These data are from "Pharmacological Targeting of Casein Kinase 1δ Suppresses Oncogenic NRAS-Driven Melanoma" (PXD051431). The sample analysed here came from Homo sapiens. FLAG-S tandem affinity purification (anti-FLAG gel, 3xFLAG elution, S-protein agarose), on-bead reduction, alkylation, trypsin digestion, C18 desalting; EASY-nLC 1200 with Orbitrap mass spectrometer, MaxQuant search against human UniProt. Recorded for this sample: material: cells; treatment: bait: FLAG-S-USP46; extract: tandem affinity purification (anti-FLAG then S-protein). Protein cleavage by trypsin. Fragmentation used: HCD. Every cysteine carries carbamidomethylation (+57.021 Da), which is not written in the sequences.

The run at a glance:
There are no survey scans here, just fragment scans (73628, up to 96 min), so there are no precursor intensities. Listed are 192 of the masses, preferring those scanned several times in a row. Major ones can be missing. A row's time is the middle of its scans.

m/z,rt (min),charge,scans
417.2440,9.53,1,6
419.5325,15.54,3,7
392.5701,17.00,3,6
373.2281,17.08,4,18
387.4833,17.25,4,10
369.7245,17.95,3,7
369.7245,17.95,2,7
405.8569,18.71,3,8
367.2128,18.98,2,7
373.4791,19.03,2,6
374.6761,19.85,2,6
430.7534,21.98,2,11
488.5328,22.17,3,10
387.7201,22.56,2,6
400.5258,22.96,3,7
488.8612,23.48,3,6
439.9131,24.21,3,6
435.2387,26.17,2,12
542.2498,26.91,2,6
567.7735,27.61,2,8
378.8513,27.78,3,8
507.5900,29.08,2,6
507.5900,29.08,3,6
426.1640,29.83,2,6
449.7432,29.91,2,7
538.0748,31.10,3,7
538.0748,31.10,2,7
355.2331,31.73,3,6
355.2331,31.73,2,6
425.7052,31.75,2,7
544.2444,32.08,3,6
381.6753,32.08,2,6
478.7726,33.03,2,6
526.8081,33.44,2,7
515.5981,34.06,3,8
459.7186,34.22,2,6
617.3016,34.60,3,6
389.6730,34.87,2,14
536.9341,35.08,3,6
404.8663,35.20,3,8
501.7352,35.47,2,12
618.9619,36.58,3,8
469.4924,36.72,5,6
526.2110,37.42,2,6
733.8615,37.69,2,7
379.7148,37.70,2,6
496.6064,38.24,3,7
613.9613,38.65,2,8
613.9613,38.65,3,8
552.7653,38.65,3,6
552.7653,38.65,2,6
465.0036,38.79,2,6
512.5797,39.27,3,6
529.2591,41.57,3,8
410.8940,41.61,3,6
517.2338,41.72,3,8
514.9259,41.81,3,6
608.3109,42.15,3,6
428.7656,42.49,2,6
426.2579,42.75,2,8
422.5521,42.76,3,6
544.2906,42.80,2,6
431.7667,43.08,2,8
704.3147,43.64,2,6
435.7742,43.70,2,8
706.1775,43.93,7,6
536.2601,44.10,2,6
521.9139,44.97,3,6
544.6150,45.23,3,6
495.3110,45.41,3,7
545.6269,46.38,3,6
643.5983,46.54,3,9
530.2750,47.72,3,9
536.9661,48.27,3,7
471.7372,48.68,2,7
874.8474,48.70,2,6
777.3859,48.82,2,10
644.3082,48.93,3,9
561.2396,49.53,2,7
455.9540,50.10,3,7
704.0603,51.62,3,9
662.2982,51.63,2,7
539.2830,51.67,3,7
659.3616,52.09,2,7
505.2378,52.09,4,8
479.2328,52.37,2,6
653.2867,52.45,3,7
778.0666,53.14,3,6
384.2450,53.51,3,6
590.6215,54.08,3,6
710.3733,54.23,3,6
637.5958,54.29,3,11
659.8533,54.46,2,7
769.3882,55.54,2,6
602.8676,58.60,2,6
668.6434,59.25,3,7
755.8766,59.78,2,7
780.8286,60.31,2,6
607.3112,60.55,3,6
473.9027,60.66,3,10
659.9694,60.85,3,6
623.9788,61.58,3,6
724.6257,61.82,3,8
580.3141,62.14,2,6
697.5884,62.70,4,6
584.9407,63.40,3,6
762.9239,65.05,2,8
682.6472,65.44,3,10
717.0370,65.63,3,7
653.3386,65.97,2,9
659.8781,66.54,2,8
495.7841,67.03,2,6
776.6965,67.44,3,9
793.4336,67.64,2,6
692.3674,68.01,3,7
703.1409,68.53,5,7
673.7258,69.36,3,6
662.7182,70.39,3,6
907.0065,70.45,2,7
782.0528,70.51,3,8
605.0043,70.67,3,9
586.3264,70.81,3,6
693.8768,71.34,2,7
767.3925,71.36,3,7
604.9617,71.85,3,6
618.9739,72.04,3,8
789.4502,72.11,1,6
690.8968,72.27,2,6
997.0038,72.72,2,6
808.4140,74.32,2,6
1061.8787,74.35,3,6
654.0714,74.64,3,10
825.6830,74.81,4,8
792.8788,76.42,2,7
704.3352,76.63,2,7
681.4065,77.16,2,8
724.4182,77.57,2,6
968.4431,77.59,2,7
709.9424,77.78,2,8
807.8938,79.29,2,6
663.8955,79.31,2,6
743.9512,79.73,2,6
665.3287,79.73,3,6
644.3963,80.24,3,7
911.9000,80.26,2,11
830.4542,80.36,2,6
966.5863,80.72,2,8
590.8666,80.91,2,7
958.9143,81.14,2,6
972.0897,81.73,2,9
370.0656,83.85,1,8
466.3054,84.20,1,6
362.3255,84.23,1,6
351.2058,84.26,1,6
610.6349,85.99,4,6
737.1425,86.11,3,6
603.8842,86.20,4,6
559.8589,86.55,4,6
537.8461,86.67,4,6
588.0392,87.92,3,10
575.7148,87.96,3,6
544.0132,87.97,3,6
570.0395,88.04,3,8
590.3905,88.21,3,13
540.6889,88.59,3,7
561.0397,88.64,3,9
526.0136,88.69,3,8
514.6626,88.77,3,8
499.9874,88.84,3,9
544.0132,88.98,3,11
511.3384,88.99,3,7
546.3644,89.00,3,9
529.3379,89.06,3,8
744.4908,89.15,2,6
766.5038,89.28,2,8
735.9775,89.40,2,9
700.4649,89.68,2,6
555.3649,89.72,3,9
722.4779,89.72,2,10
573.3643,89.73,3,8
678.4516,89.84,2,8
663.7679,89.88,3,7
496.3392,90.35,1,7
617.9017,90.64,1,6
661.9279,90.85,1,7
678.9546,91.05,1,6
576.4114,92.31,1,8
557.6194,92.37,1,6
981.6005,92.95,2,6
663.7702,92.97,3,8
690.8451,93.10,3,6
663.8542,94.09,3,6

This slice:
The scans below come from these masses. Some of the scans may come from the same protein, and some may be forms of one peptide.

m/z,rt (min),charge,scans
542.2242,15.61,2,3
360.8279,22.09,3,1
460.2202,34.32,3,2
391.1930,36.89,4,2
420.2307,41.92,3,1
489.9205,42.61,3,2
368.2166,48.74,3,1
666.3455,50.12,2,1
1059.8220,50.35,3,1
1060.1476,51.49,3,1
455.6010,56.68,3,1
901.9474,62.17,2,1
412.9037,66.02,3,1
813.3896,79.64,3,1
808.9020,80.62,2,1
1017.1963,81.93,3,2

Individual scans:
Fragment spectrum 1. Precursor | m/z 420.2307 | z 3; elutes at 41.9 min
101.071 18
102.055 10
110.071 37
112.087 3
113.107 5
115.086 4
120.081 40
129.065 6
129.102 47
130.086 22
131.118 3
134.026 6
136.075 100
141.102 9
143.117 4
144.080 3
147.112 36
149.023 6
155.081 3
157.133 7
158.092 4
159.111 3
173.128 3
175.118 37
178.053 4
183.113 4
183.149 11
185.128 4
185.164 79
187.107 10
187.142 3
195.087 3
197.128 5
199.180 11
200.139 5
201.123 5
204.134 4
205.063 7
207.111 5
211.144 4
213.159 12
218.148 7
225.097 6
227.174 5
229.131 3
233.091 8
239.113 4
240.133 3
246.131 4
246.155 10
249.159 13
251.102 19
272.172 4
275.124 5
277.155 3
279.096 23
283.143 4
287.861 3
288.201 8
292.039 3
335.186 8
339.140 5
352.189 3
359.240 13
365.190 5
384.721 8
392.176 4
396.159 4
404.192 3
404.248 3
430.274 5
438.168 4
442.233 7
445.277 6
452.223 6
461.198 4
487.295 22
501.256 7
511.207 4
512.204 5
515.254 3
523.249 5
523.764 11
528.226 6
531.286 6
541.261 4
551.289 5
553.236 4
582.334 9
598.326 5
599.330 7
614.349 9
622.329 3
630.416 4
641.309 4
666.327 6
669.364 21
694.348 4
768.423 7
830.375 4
Annotation:
  136.075 Imm-Y
  185.164 a_2
  129.102 y_1-H2O
  110.071 Imm-H
  147.112 y_1
  130.086 y_1-NH3
  669.364 y_6
  213.159 b_2
  523.764 y_9++
  582.334 y_5
  384.721 y_7++
  335.186 y_6++
  442.233 y_8++
  218.148 y_2
  445.277 y_4
  452.223 internal SHNI
  201.123 y_2-NH3
  339.140 internal SHN
  200.139 y_2-H2O
  365.190 internal HNI
  515.254 y_9-NH3++
Sequence: VIYDVSHNIAK
Confidence: 99%
From: RNA-splicing ligase RtcB homolog (RTCB, Q9Y3I0)

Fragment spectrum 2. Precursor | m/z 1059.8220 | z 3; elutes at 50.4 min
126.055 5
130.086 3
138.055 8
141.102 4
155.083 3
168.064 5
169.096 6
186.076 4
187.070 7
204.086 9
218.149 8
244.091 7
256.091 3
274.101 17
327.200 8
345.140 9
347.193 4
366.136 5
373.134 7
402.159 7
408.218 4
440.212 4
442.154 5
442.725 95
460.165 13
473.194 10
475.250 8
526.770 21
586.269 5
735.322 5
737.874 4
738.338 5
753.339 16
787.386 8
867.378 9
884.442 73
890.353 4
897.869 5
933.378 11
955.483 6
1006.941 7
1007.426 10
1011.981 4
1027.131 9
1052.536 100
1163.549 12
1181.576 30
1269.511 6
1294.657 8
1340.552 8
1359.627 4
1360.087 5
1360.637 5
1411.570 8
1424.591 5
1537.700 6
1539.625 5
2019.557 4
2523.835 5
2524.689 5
Annotation:
  1052.536 y_11
  442.725 y_9++
  884.442 y_9
  1181.576 y_12
  526.770 y_11++
  274.101 internal GES
  753.339 b_8
  460.165 b_5
  1163.549 y_12-H2O
  1007.426 b_11-H2O
  345.140 a_4
  867.378 b_9
  1340.552 b_14
  475.250 y_5
  787.386 y_8
  218.149 y_2
  1294.657 y_13
  187.070 b_2
  244.091 b_3
  373.134 b_4
  955.483 y_10
  169.096 internal PA
  1269.511 b_13
  735.322 b_8-H2O
  442.154 b_5-H2O
  347.193 y_3
  141.102 internal PA-CO
  1359.627 y_29++
  130.086 y_1-NH3
  256.091 internal GES-H2O
Sequence: GEGESPPVNGTDEAAGATGDAIEPAPPSQGAEAK
Confidence: 99%
From: MARCKS-related protein (MARCKSL1, P49006)

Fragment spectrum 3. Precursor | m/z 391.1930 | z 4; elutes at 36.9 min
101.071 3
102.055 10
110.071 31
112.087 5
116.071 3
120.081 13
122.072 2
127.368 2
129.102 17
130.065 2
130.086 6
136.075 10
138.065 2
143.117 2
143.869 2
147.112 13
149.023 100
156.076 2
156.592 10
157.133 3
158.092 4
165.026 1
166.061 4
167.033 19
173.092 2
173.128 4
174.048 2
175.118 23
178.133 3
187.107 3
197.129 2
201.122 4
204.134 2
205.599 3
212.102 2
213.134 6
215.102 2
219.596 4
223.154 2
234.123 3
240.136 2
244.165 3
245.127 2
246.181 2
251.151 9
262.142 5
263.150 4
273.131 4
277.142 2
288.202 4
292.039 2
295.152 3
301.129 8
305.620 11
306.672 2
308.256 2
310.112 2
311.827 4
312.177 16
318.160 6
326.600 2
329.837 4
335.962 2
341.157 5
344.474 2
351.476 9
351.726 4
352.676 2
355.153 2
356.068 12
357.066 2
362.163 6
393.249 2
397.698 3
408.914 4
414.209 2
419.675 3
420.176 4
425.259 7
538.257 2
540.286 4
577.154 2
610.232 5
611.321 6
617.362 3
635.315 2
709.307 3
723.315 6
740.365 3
Annotation:
  110.071 Imm-H
  175.118 y_1
  312.177 y_2
  136.075 Imm-Y
  102.055 Imm-E
  156.592 y_2++
  251.151 b_2
  425.259 y_3
  611.321 y_5
  362.163 b_6++
  213.134 y_3++
  723.315 b_6
  112.087 Imm-R-NH3
  158.092 y_1-NH3
  540.286 y_4
  740.365 y_6
  295.152 y_2-NH3
  223.154 a_2
  310.112 internal HGD
  414.209 b_3
Sequence: LHYHGDVEADLHR
Confidence: 99%
From: Adenylate cyclase type 9 (ADCY9, O60503)

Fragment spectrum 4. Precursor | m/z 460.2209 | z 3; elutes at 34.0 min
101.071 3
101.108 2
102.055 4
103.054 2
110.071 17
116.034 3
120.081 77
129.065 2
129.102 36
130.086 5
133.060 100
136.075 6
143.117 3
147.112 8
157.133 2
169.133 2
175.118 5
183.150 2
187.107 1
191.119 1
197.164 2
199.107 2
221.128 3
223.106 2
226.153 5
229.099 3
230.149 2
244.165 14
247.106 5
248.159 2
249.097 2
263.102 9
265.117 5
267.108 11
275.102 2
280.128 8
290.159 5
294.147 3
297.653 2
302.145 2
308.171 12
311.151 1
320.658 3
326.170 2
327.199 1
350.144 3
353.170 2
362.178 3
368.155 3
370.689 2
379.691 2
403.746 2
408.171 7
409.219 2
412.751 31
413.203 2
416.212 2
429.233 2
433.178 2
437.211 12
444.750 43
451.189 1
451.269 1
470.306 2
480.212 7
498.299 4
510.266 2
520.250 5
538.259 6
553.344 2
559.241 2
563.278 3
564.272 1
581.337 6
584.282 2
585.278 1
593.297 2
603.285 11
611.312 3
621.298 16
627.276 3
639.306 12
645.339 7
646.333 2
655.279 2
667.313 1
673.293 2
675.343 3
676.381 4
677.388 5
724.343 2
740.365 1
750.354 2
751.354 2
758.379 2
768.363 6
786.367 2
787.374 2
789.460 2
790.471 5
Annotation:
  120.081 Imm-F
  129.102 y_1-H2O
  621.298 b_5
  437.211 y_7++
  603.285 b_5-H2O
  147.112 y_1
  768.363 b_6
  136.075 Imm-Y
  130.086 y_1-NH3
  102.055 Imm-E
  611.312 y_5
  758.379 y_6
  101.108 a_1
  593.297 y_5-H2O
  379.691 y_6++
  750.354 b_6-H2O
  230.149 b_2
  302.145 b_5-H2O++
  370.689 y_6-H2O++
  311.151 b_5++
  740.365 y_6-H2O
Sequence: KTEFDFSDYVK
Confidence: 45%
From: Isoform 2 of Integrin alpha-L (ITGAL, P20701-2) (or a close relative), if the peptide is right

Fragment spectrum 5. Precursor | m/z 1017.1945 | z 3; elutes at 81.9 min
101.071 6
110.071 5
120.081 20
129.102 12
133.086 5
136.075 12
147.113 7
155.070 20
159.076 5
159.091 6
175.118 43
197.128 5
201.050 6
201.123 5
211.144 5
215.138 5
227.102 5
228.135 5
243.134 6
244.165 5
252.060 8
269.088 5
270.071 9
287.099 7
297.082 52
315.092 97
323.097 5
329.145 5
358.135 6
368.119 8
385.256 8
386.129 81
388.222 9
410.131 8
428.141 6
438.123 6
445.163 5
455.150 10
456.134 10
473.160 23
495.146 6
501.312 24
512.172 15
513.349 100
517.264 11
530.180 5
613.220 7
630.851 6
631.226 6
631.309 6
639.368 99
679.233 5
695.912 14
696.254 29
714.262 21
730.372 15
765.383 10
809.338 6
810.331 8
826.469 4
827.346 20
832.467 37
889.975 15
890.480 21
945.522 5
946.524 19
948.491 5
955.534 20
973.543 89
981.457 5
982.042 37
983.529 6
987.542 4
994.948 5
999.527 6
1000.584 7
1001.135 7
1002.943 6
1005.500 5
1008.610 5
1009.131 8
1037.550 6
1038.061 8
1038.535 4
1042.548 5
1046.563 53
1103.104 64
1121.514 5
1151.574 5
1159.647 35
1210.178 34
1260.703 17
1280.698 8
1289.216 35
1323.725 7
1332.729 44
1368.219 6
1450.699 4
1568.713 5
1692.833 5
Annotation:
  513.349 y_4
  639.368 y_11++
  315.092 b_3
  386.129 b_4
  1103.104 y_19++
  1046.563 y_18++
  297.082 b_3-H2O
  1332.729 y_24++
  175.118 y_1
  982.042 y_17++
  832.467 y_14++
  1289.216 y_23++
  1159.647 y_20++
  1210.178 y_21++
  473.160 b_5
  890.480 y_15++ isotope
  714.262 b_8-H2O
  827.346 b_9-H2O
  946.524 y_16++
  1260.703 y_22++
  889.975 y_15++
  512.172 b_6-H2O
  695.912 y_12++
  455.150 b_5-H2O
  456.134 b_5-NH3
  385.256 y_3
  1280.698 y_23-NH3++
  1038.061 y_18-NH3++
  368.119 b_4-H2O
  1323.725 y_24-H2O++
  287.099 a_3
  613.220 b_7-H2O
  631.226 b_7
  243.134 internal LE
  201.050 b_2
  358.135 a_4
  1037.550 y_18-H2O++
  630.851 y_11-NH3++
  445.163 a_5
  197.128 internal TL-H2O
  530.180 b_6
  159.076 internal AS
  215.138 internal TL
  211.144 internal LP
  826.469 y_7
Sequence: [Formyl]-DGNASGTTLLEALDCILPPTRPTDKPLR
Confidence: 90%
From: Elongation factor 1-alpha 1 (EEF1A1, P68104) (or a close relative)

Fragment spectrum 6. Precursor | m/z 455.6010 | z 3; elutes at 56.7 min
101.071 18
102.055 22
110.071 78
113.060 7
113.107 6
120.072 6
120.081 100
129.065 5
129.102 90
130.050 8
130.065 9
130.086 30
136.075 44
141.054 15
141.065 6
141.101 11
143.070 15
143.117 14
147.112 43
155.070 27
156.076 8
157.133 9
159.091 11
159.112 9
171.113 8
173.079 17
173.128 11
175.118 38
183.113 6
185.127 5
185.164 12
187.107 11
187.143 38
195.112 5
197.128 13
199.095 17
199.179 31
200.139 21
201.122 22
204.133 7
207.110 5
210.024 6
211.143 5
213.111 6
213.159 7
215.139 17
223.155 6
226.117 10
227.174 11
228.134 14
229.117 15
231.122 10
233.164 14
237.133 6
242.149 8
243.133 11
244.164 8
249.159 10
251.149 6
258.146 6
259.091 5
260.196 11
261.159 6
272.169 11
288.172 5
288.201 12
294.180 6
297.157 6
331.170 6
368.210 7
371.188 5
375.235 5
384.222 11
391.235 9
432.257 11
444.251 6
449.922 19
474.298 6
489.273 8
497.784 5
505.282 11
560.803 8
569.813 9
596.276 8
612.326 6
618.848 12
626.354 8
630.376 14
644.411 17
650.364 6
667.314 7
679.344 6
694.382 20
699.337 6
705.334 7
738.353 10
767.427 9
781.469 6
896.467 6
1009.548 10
Annotation:
  129.102 y_1-H2O
  110.071 Imm-H
  147.112 y_1
  130.086 y_1-NH3
  102.055 Imm-E
  449.922 p-NH3+++
  101.071 Imm-Q
  630.376 y_5
  618.848 y_10++
  505.282 y_8++
  384.222 y_6++
  260.196 y_2
  226.117 b_2-NH3
  1009.548 y_8
  767.427 y_6
  489.273 b_8++
  368.210 b_6++
  896.467 y_7
  371.188 internal LEQ
Sequence: KNILEHLEQLK
Confidence: 99%
From: Isoform 2 of H(+)/Cl(-) exchange transporter 3 (CLCN3, P51790-2)

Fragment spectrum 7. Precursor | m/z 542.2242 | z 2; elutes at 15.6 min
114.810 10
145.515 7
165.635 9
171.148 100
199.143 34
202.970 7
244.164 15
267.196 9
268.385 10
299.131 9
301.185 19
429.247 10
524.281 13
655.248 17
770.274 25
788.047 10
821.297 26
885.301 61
Annotation:
  171.148 a_2
  885.301 y_7
  199.143 b_2
  770.274 y_6
  655.248 y_5
Sequence: VVDDFNNNM[Oxidation]
Confidence: 35%
From: Adenylate cyclase type 9 (ADCY9, O60503), if the peptide is right

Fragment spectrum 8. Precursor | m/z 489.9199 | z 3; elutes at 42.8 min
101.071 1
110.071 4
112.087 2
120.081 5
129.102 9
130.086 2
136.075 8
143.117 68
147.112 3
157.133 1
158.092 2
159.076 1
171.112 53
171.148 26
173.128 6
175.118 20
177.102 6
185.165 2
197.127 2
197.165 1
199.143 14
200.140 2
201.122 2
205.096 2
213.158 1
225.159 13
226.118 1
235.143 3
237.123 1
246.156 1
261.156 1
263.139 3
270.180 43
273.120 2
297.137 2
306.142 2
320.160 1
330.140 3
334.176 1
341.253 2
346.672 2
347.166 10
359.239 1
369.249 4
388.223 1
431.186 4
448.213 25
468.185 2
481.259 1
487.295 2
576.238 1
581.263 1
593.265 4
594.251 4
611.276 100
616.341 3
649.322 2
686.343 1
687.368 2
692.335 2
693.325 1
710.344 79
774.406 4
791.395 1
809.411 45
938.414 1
Annotation: no assignments
Sequence: unknown

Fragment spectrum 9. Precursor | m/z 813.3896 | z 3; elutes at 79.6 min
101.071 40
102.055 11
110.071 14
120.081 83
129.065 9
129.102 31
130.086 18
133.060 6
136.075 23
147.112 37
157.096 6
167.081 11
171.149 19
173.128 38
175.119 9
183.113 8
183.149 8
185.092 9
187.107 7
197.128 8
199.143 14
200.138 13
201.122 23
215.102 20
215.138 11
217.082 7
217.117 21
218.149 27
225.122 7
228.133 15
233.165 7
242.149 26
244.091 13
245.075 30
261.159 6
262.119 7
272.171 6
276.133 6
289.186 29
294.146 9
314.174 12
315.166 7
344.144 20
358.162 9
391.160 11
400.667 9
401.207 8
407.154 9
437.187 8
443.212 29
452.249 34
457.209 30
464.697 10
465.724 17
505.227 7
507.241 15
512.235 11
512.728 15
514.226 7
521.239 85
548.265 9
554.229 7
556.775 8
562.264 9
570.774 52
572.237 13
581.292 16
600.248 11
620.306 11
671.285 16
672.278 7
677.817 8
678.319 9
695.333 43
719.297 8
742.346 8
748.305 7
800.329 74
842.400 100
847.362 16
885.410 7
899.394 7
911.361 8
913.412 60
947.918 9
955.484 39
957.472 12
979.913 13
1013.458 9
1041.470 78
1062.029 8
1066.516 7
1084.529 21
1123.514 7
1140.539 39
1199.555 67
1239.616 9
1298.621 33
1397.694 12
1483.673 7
Annotation:
  842.400 y_7
  521.239 b_10++
  120.081 Imm-F
  1041.470 b_10
  800.329 b_8
  1199.555 y_10
  913.412 b_9
  570.774 b_11++
  695.333 y_6
  101.071 a_2
  955.484 y_8
  1140.539 b_11
  147.112 y_1
  452.249 y_4
  1298.621 y_11
  129.102 y_1-H2O
  457.209 b_9++
  245.075 internal DE
  289.186 y_3
  443.212 internal VVDE
  218.149 y_2
  242.149 internal IQ
  201.122 y_2-NH3
  136.075 Imm-Y
  1084.529 y_9
  344.144 internal VDE
  215.102 internal VD
  171.149 internal VV-CO
  130.086 y_1-NH3
  671.285 b_7
  581.292 y_5
  512.728 b_10-NH3++
  228.133 internal QV
  110.071 Imm-H
  199.143 internal VV
  200.138 y_2-H2O
  244.091 internal NE
  1397.694 y_12
  391.160 internal FNE
  600.248 b_6
  620.306 b_12++
  512.235 b_10-H2O++
  102.055 Imm-E
  400.667 b_8++
  358.162 internal DEI
  678.319 b_13++ isotope
  407.154 internal NEY
  562.264 b_11-NH3++
  1239.616 b_12
  129.065 b_2
  742.346 b_14++
  677.817 b_13++
  437.187 b_5
  1483.673 b_14
  505.227 internal DEIF
  262.119 internal FN
  1066.516 y_9-H2O
  233.165 internal IF-CO
  187.107 internal VD-CO
  1123.514 b_11-NH3
  217.082 internal DE-CO
  261.159 internal IF
Sequence: GAGNHYAEIQVVDEIFNEYAAK
Confidence: 99%
From: RNA-splicing ligase RtcB homolog (RTCB, Q9Y3I0)

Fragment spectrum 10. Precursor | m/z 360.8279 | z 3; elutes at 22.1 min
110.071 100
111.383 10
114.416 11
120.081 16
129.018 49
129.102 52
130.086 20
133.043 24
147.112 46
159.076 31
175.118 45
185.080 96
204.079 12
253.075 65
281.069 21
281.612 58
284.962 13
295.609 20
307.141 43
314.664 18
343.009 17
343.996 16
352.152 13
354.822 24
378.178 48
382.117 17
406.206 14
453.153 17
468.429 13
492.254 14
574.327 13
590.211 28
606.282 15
Annotation:
  129.102 y_1-H2O
  378.178 y_3
  147.112 y_1
  307.141 y_2
  590.211 b_5
  354.822 p-H2O+++
  133.043 Imm-C(cam)
  130.086 y_1-NH3
Sequence: [Acetyl]-MASEELACK
Confidence: 99%
From: EF-hand domain-containing protein D1 (EFHD1, Q9BUP0)

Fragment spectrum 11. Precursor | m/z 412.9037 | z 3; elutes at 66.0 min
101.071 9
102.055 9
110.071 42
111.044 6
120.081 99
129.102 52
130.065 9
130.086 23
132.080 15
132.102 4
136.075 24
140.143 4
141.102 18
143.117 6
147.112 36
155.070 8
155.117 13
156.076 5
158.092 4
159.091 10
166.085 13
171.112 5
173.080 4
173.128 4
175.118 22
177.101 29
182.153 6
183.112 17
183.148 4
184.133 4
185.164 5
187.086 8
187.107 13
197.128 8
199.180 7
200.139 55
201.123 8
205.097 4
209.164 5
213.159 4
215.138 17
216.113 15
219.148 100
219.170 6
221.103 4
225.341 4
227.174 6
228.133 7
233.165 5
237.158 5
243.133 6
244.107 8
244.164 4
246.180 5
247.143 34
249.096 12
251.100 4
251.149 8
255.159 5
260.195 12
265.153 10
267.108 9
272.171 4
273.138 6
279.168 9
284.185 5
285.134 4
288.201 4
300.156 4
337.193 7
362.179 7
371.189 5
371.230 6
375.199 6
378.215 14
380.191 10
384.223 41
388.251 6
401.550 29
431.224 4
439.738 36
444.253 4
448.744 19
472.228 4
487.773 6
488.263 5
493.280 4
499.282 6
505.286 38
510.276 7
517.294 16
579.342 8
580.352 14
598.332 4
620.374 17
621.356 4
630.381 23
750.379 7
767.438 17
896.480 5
Relative to scan 6, this peptide measures about 128.09 Da lighter. The peaks in common include that scan's y_1, y_2, y_5, y_6, y_6++, y_7 and y_8++.
Annotation:
  200.139 a_2
  129.102 y_1-H2O
  110.071 Imm-H
  384.223 y_6++
  505.286 y_8++
  147.112 y_1
  439.738 y_7-H2O++
  630.381 y_5
  130.086 y_1-NH3
  448.744 y_7++
  767.438 y_6
  517.294 y_4
  260.195 y_2
  380.191 internal LEH
  102.055 Imm-E
  101.071 Imm-Q
  228.133 b_2
  362.179 internal LEH-H2O
  337.193 y_8+++
  388.251 y_3
  371.230 y_3-NH3
  499.282 y_4-H2O
  371.189 internal LEQ
  896.480 y_7
Sequence: NILEHLEQLK
Confidence: 99%
From: Isoform 2 of H(+)/Cl(-) exchange transporter 3 (CLCN3, P51790-2)

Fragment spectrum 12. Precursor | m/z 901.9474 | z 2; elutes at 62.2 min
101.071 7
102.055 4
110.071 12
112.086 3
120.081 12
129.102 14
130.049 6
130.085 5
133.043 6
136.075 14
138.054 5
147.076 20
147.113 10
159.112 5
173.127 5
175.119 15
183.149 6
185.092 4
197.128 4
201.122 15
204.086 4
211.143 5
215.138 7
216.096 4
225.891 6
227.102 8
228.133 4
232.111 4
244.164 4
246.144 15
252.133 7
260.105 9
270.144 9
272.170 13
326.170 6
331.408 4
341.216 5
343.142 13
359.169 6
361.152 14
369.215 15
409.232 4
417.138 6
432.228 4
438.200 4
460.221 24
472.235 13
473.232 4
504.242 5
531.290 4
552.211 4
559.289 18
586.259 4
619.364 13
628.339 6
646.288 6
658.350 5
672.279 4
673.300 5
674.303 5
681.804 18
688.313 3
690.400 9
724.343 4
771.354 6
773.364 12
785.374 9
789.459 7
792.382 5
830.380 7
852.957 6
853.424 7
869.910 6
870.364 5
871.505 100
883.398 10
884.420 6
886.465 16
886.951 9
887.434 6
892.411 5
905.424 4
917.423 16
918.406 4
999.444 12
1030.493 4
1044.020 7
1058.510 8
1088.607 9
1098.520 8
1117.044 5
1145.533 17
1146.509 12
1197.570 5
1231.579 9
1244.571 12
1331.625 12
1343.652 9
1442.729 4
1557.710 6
Annotation:
  460.221 b_4
  147.076 y_1
  559.289 b_5
  1145.533 y_10
  886.465 b_8
  917.423 y_8
  246.144 y_2
  201.122 b_2
  361.152 b_3
  472.235 y_4
  343.142 b_3-H2O
  1331.625 b_12
  1244.571 y_11
  1343.652 y_12
  101.071 Imm-Q
  830.380 y_7
  326.170 internal PEV
  130.049 y_1-NH3
  1557.710 b_14
  133.043 Imm-C(cam)
  658.350 b_6
  173.127 a_2
  1030.493 y_9
  1442.729 y_13
  432.228 a_4
  102.055 Imm-E
  228.133 y_2-H2O
  531.290 a_5
Sequence: VTCVVVDISKDDPEVQ
Confidence: 99%

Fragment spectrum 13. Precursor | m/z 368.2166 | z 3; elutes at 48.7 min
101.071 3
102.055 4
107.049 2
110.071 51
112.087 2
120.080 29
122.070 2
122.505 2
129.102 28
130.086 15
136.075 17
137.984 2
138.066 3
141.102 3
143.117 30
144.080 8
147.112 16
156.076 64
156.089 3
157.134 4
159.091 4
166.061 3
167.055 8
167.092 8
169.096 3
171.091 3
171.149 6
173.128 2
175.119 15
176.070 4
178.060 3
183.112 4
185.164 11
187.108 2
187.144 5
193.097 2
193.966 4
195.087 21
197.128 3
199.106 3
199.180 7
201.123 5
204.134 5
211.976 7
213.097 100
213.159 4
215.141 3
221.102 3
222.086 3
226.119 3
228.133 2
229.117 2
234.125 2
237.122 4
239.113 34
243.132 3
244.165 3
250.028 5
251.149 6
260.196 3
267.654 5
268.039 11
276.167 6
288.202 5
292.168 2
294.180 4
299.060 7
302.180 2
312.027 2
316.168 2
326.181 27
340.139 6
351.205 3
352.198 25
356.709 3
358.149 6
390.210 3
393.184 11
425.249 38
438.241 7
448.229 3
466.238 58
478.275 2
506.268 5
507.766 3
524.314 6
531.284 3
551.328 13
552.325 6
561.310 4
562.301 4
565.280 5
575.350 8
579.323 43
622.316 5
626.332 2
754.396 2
Annotation:
  213.097 y_2
  156.076 y_1
  466.238 b_4
  110.071 Imm-H
  579.323 b_5
  425.249 y_4
  239.113 b_2
  326.181 y_3
  352.198 b_3
  195.087 y_2-H2O
  551.328 a_5
  185.164 internal IV-CO
  438.241 a_4
  251.149 internal HI
  524.314 y_5
  213.159 internal IV
  562.301 b_5-NH3
  561.310 b_5-H2O
  138.066 y_1-H2O
  448.229 b_4-H2O
  221.102 b_2-H2O
  478.275 internal HINI
  228.133 internal IN
Sequence: THINIVVIGH
Confidence: 99%
From: Elongation factor 1-alpha 1 (EEF1A1, P68104) (or a close relative)

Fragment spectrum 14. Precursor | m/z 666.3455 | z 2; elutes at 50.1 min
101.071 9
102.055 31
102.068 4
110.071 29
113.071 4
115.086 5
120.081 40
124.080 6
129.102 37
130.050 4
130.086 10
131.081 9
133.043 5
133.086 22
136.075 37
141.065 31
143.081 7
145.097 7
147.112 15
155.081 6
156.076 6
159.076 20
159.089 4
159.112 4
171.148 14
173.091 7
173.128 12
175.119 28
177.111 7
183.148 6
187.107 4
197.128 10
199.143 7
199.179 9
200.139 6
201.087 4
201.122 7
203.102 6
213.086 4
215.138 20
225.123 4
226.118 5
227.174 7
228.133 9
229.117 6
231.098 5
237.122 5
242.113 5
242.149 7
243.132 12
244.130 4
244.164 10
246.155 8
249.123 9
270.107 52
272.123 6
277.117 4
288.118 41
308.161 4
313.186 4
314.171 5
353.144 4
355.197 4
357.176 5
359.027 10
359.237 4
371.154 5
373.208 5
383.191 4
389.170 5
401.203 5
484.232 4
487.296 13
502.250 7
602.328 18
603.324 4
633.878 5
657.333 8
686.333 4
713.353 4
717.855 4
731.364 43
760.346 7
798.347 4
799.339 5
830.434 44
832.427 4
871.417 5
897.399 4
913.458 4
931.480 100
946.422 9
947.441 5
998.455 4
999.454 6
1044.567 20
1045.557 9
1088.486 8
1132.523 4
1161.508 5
Annotation:
  931.480 y_8
  270.107 b_3-H2O
  830.434 y_7
  731.364 y_6
  288.118 b_3
  102.055 Imm-E
  141.065 b_2-H2O
  175.119 y_1
  1044.567 y_9
  159.076 b_2
  215.138 internal IT
  602.328 y_5
  487.296 y_4
  173.128 internal TV-CO
  243.132 internal EI
  197.128 internal IT-H2O
  131.081 a_2
  101.071 Imm-Q
  246.155 y_2
  657.333 p-H2O++
  502.250 b_5
  242.149 internal QL
  201.122 internal TV
  229.117 internal VE
  203.102 internal TE-CO
  401.203 b_4
  373.208 a_4
  231.098 internal TE
  357.176 y_6-H2O++
  213.086 internal TE-H2O
  484.232 b_5-H2O
  913.458 y_8-H2O
  225.123 internal EI-H2O
  359.237 y_3
  313.186 internal QLA
  383.191 b_4-H2O
  713.353 y_6-H2O
Sequence: GTEITVEDQLAR
Confidence: 99%
From: Non-selective voltage-gated ion channel VDAC1 (VDAC1, P21796)

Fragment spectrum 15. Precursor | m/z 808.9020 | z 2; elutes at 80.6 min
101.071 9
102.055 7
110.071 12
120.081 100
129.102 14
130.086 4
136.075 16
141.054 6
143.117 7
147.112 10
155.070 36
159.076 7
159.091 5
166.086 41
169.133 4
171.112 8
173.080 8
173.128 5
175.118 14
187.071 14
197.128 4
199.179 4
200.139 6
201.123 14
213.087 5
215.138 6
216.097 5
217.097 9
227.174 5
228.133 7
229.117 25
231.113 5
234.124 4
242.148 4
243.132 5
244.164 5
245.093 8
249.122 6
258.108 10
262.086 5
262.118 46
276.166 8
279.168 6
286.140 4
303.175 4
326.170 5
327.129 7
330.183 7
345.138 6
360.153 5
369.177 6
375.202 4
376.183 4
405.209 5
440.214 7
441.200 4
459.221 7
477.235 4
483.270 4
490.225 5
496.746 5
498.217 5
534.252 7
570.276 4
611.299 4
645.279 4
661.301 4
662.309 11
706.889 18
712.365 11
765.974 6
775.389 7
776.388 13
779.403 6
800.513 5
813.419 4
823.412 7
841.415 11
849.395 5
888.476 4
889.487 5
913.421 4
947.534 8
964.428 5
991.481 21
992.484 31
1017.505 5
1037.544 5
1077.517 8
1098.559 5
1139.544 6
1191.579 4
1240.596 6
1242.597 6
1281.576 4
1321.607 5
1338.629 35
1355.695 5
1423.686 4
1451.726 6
Annotation:
  120.081 Imm-F
  262.118 b_2
  166.086 y_1
  1338.629 b_12
  776.388 y_7
  110.071 Imm-H
  841.415 b_7
  245.093 b_2-NH3
  823.412 b_7-H2O
  102.055 Imm-E
  279.168 y_2
  1242.597 y_11
  1451.726 b_13
  1355.695 y_12
  490.225 b_4
  326.170 internal PVE
  1321.607 b_12-NH3
  1037.544 b_9
  498.217 internal PVEDG
  813.419 a_7
  234.124 a_2
  661.301 b_12-NH3++
  441.200 internal PVED
  375.202 b_3
  611.299 internal PVEDGI
  286.140 internal DGI
Sequence: FNLDLTHPVEDGIF
Confidence: 99%
From: Ribosomal protein eL22-like (RPL22L1, Q6P5R6)

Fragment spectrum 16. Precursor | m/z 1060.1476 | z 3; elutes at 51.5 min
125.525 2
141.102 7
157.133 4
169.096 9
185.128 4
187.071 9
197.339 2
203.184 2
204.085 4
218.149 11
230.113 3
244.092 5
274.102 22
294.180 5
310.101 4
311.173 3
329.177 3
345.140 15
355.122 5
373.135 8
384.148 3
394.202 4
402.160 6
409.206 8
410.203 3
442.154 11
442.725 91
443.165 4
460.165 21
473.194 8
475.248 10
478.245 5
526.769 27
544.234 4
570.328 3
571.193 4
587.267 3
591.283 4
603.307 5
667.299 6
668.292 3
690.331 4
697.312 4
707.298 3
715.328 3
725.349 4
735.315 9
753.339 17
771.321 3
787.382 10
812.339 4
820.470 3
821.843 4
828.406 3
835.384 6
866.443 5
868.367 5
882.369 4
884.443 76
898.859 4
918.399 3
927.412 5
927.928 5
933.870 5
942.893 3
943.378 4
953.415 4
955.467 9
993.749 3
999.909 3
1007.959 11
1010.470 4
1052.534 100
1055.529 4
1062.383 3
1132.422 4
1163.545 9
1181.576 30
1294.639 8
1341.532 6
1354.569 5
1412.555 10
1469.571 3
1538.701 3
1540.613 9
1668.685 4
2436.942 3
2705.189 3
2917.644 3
Against scan 2, the neutral mass is about 0.98 Da heavier. The peaks in common include that scan's y_2, y_5, y_8, y_9, y_9++, y_11, y_11++ and y_12. Moved by the same mass: that scan's b_9 to 868.367, b_14 to 1341.532.
Annotation:
  1052.534 y_11
  442.725 y_9++
  884.443 y_9
  1181.576 y_12
  526.769 y_11++
  274.102 internal GES
  460.165 b_5
  753.339 b_8
  345.140 a_4
  442.154 b_5-H2O
  218.149 y_2
  475.248 y_5
  787.382 y_8
  169.096 internal PA
  187.071 b_2
  409.206 internal PPVN[Deamidated]
  373.135 b_4
  141.102 internal PA-CO
  1341.532 b_14
  294.180 internal PPV
  478.245 y_10++
  355.122 b_4-H2O
  866.443 y_9-H2O
  603.307 y_6
  868.367 b_9
  244.092 b_3
  1010.470 y_22-H2O++
  690.331 y_7
  591.283 y_12++
  157.133 internal AI-CO
  394.202 y_8++
  185.128 internal AI
  410.203 internal PPSQ
  230.113 internal GAT
  329.177 y_3-H2O
Sequence: GEGESPPVN[Deamidated]GTDEAAGATGDAIEPAPPSQGAEAK
Confidence: 98%
From: MARCKS-related protein (MARCKSL1, P49006)

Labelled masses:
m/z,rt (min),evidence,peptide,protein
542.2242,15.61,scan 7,VVDDFNNNM[Oxidation] (only a guess),"ADCY9, if the peptide is right"
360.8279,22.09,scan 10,[Acetyl]-MASEELACK,EFHD1
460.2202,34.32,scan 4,KTEFDFSDYVK (only a guess),"ITGAL (or a close relative), if the peptide is right"
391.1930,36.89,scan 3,LHYHGDVEADLHR,ADCY9
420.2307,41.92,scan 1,VIYDVSHNIAK,RTCB
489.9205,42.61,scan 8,unknown,-
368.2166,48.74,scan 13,THINIVVIGH,EEF1A1 (or a close relative)
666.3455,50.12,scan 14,GTEITVEDQLAR,VDAC1
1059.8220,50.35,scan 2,GEGESPPVNGTDEAAGATGDAIEPAPPSQGAEAK,MARCKSL1
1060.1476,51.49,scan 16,GEGESPPVN[Deamidated]GTDEAAGATGDAIEPAPPSQGAEAK,MARCKSL1
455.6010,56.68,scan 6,KNILEHLEQLK,CLCN3
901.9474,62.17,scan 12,VTCVVVDISKDDPEVQ,-
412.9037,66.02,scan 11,NILEHLEQLK,CLCN3
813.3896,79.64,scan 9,GAGNHYAEIQVVDEIFNEYAAK,RTCB
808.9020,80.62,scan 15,FNLDLTHPVEDGIF,RPL22L1
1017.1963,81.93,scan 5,[Formyl]-DGNASGTTLLEALDCILPPTRPTDKPLR,EEF1A1 (or a close relative)

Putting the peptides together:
- Scans 1 and 9: 2 peptides of RNA-splicing ligase RtcB homolog (RTCB, Q9Y3I0). These scans cover residues 223-244 and 347-357 of its 505 residues.
- Scans 5 and 13: 2 peptides of Elongation factor 1-alpha 1 (EEF1A1, P68104). These scans cover residues 6-15 and 220-247 of its 462 residues. Each could also come from a close relative.
- Scans 6 and 11: 2 peptides of Isoform 2 of H(+)/Cl(-) exchange transporter 3 (CLCN3, P51790-2). These scans cover residues 798-808 of its 866 residues.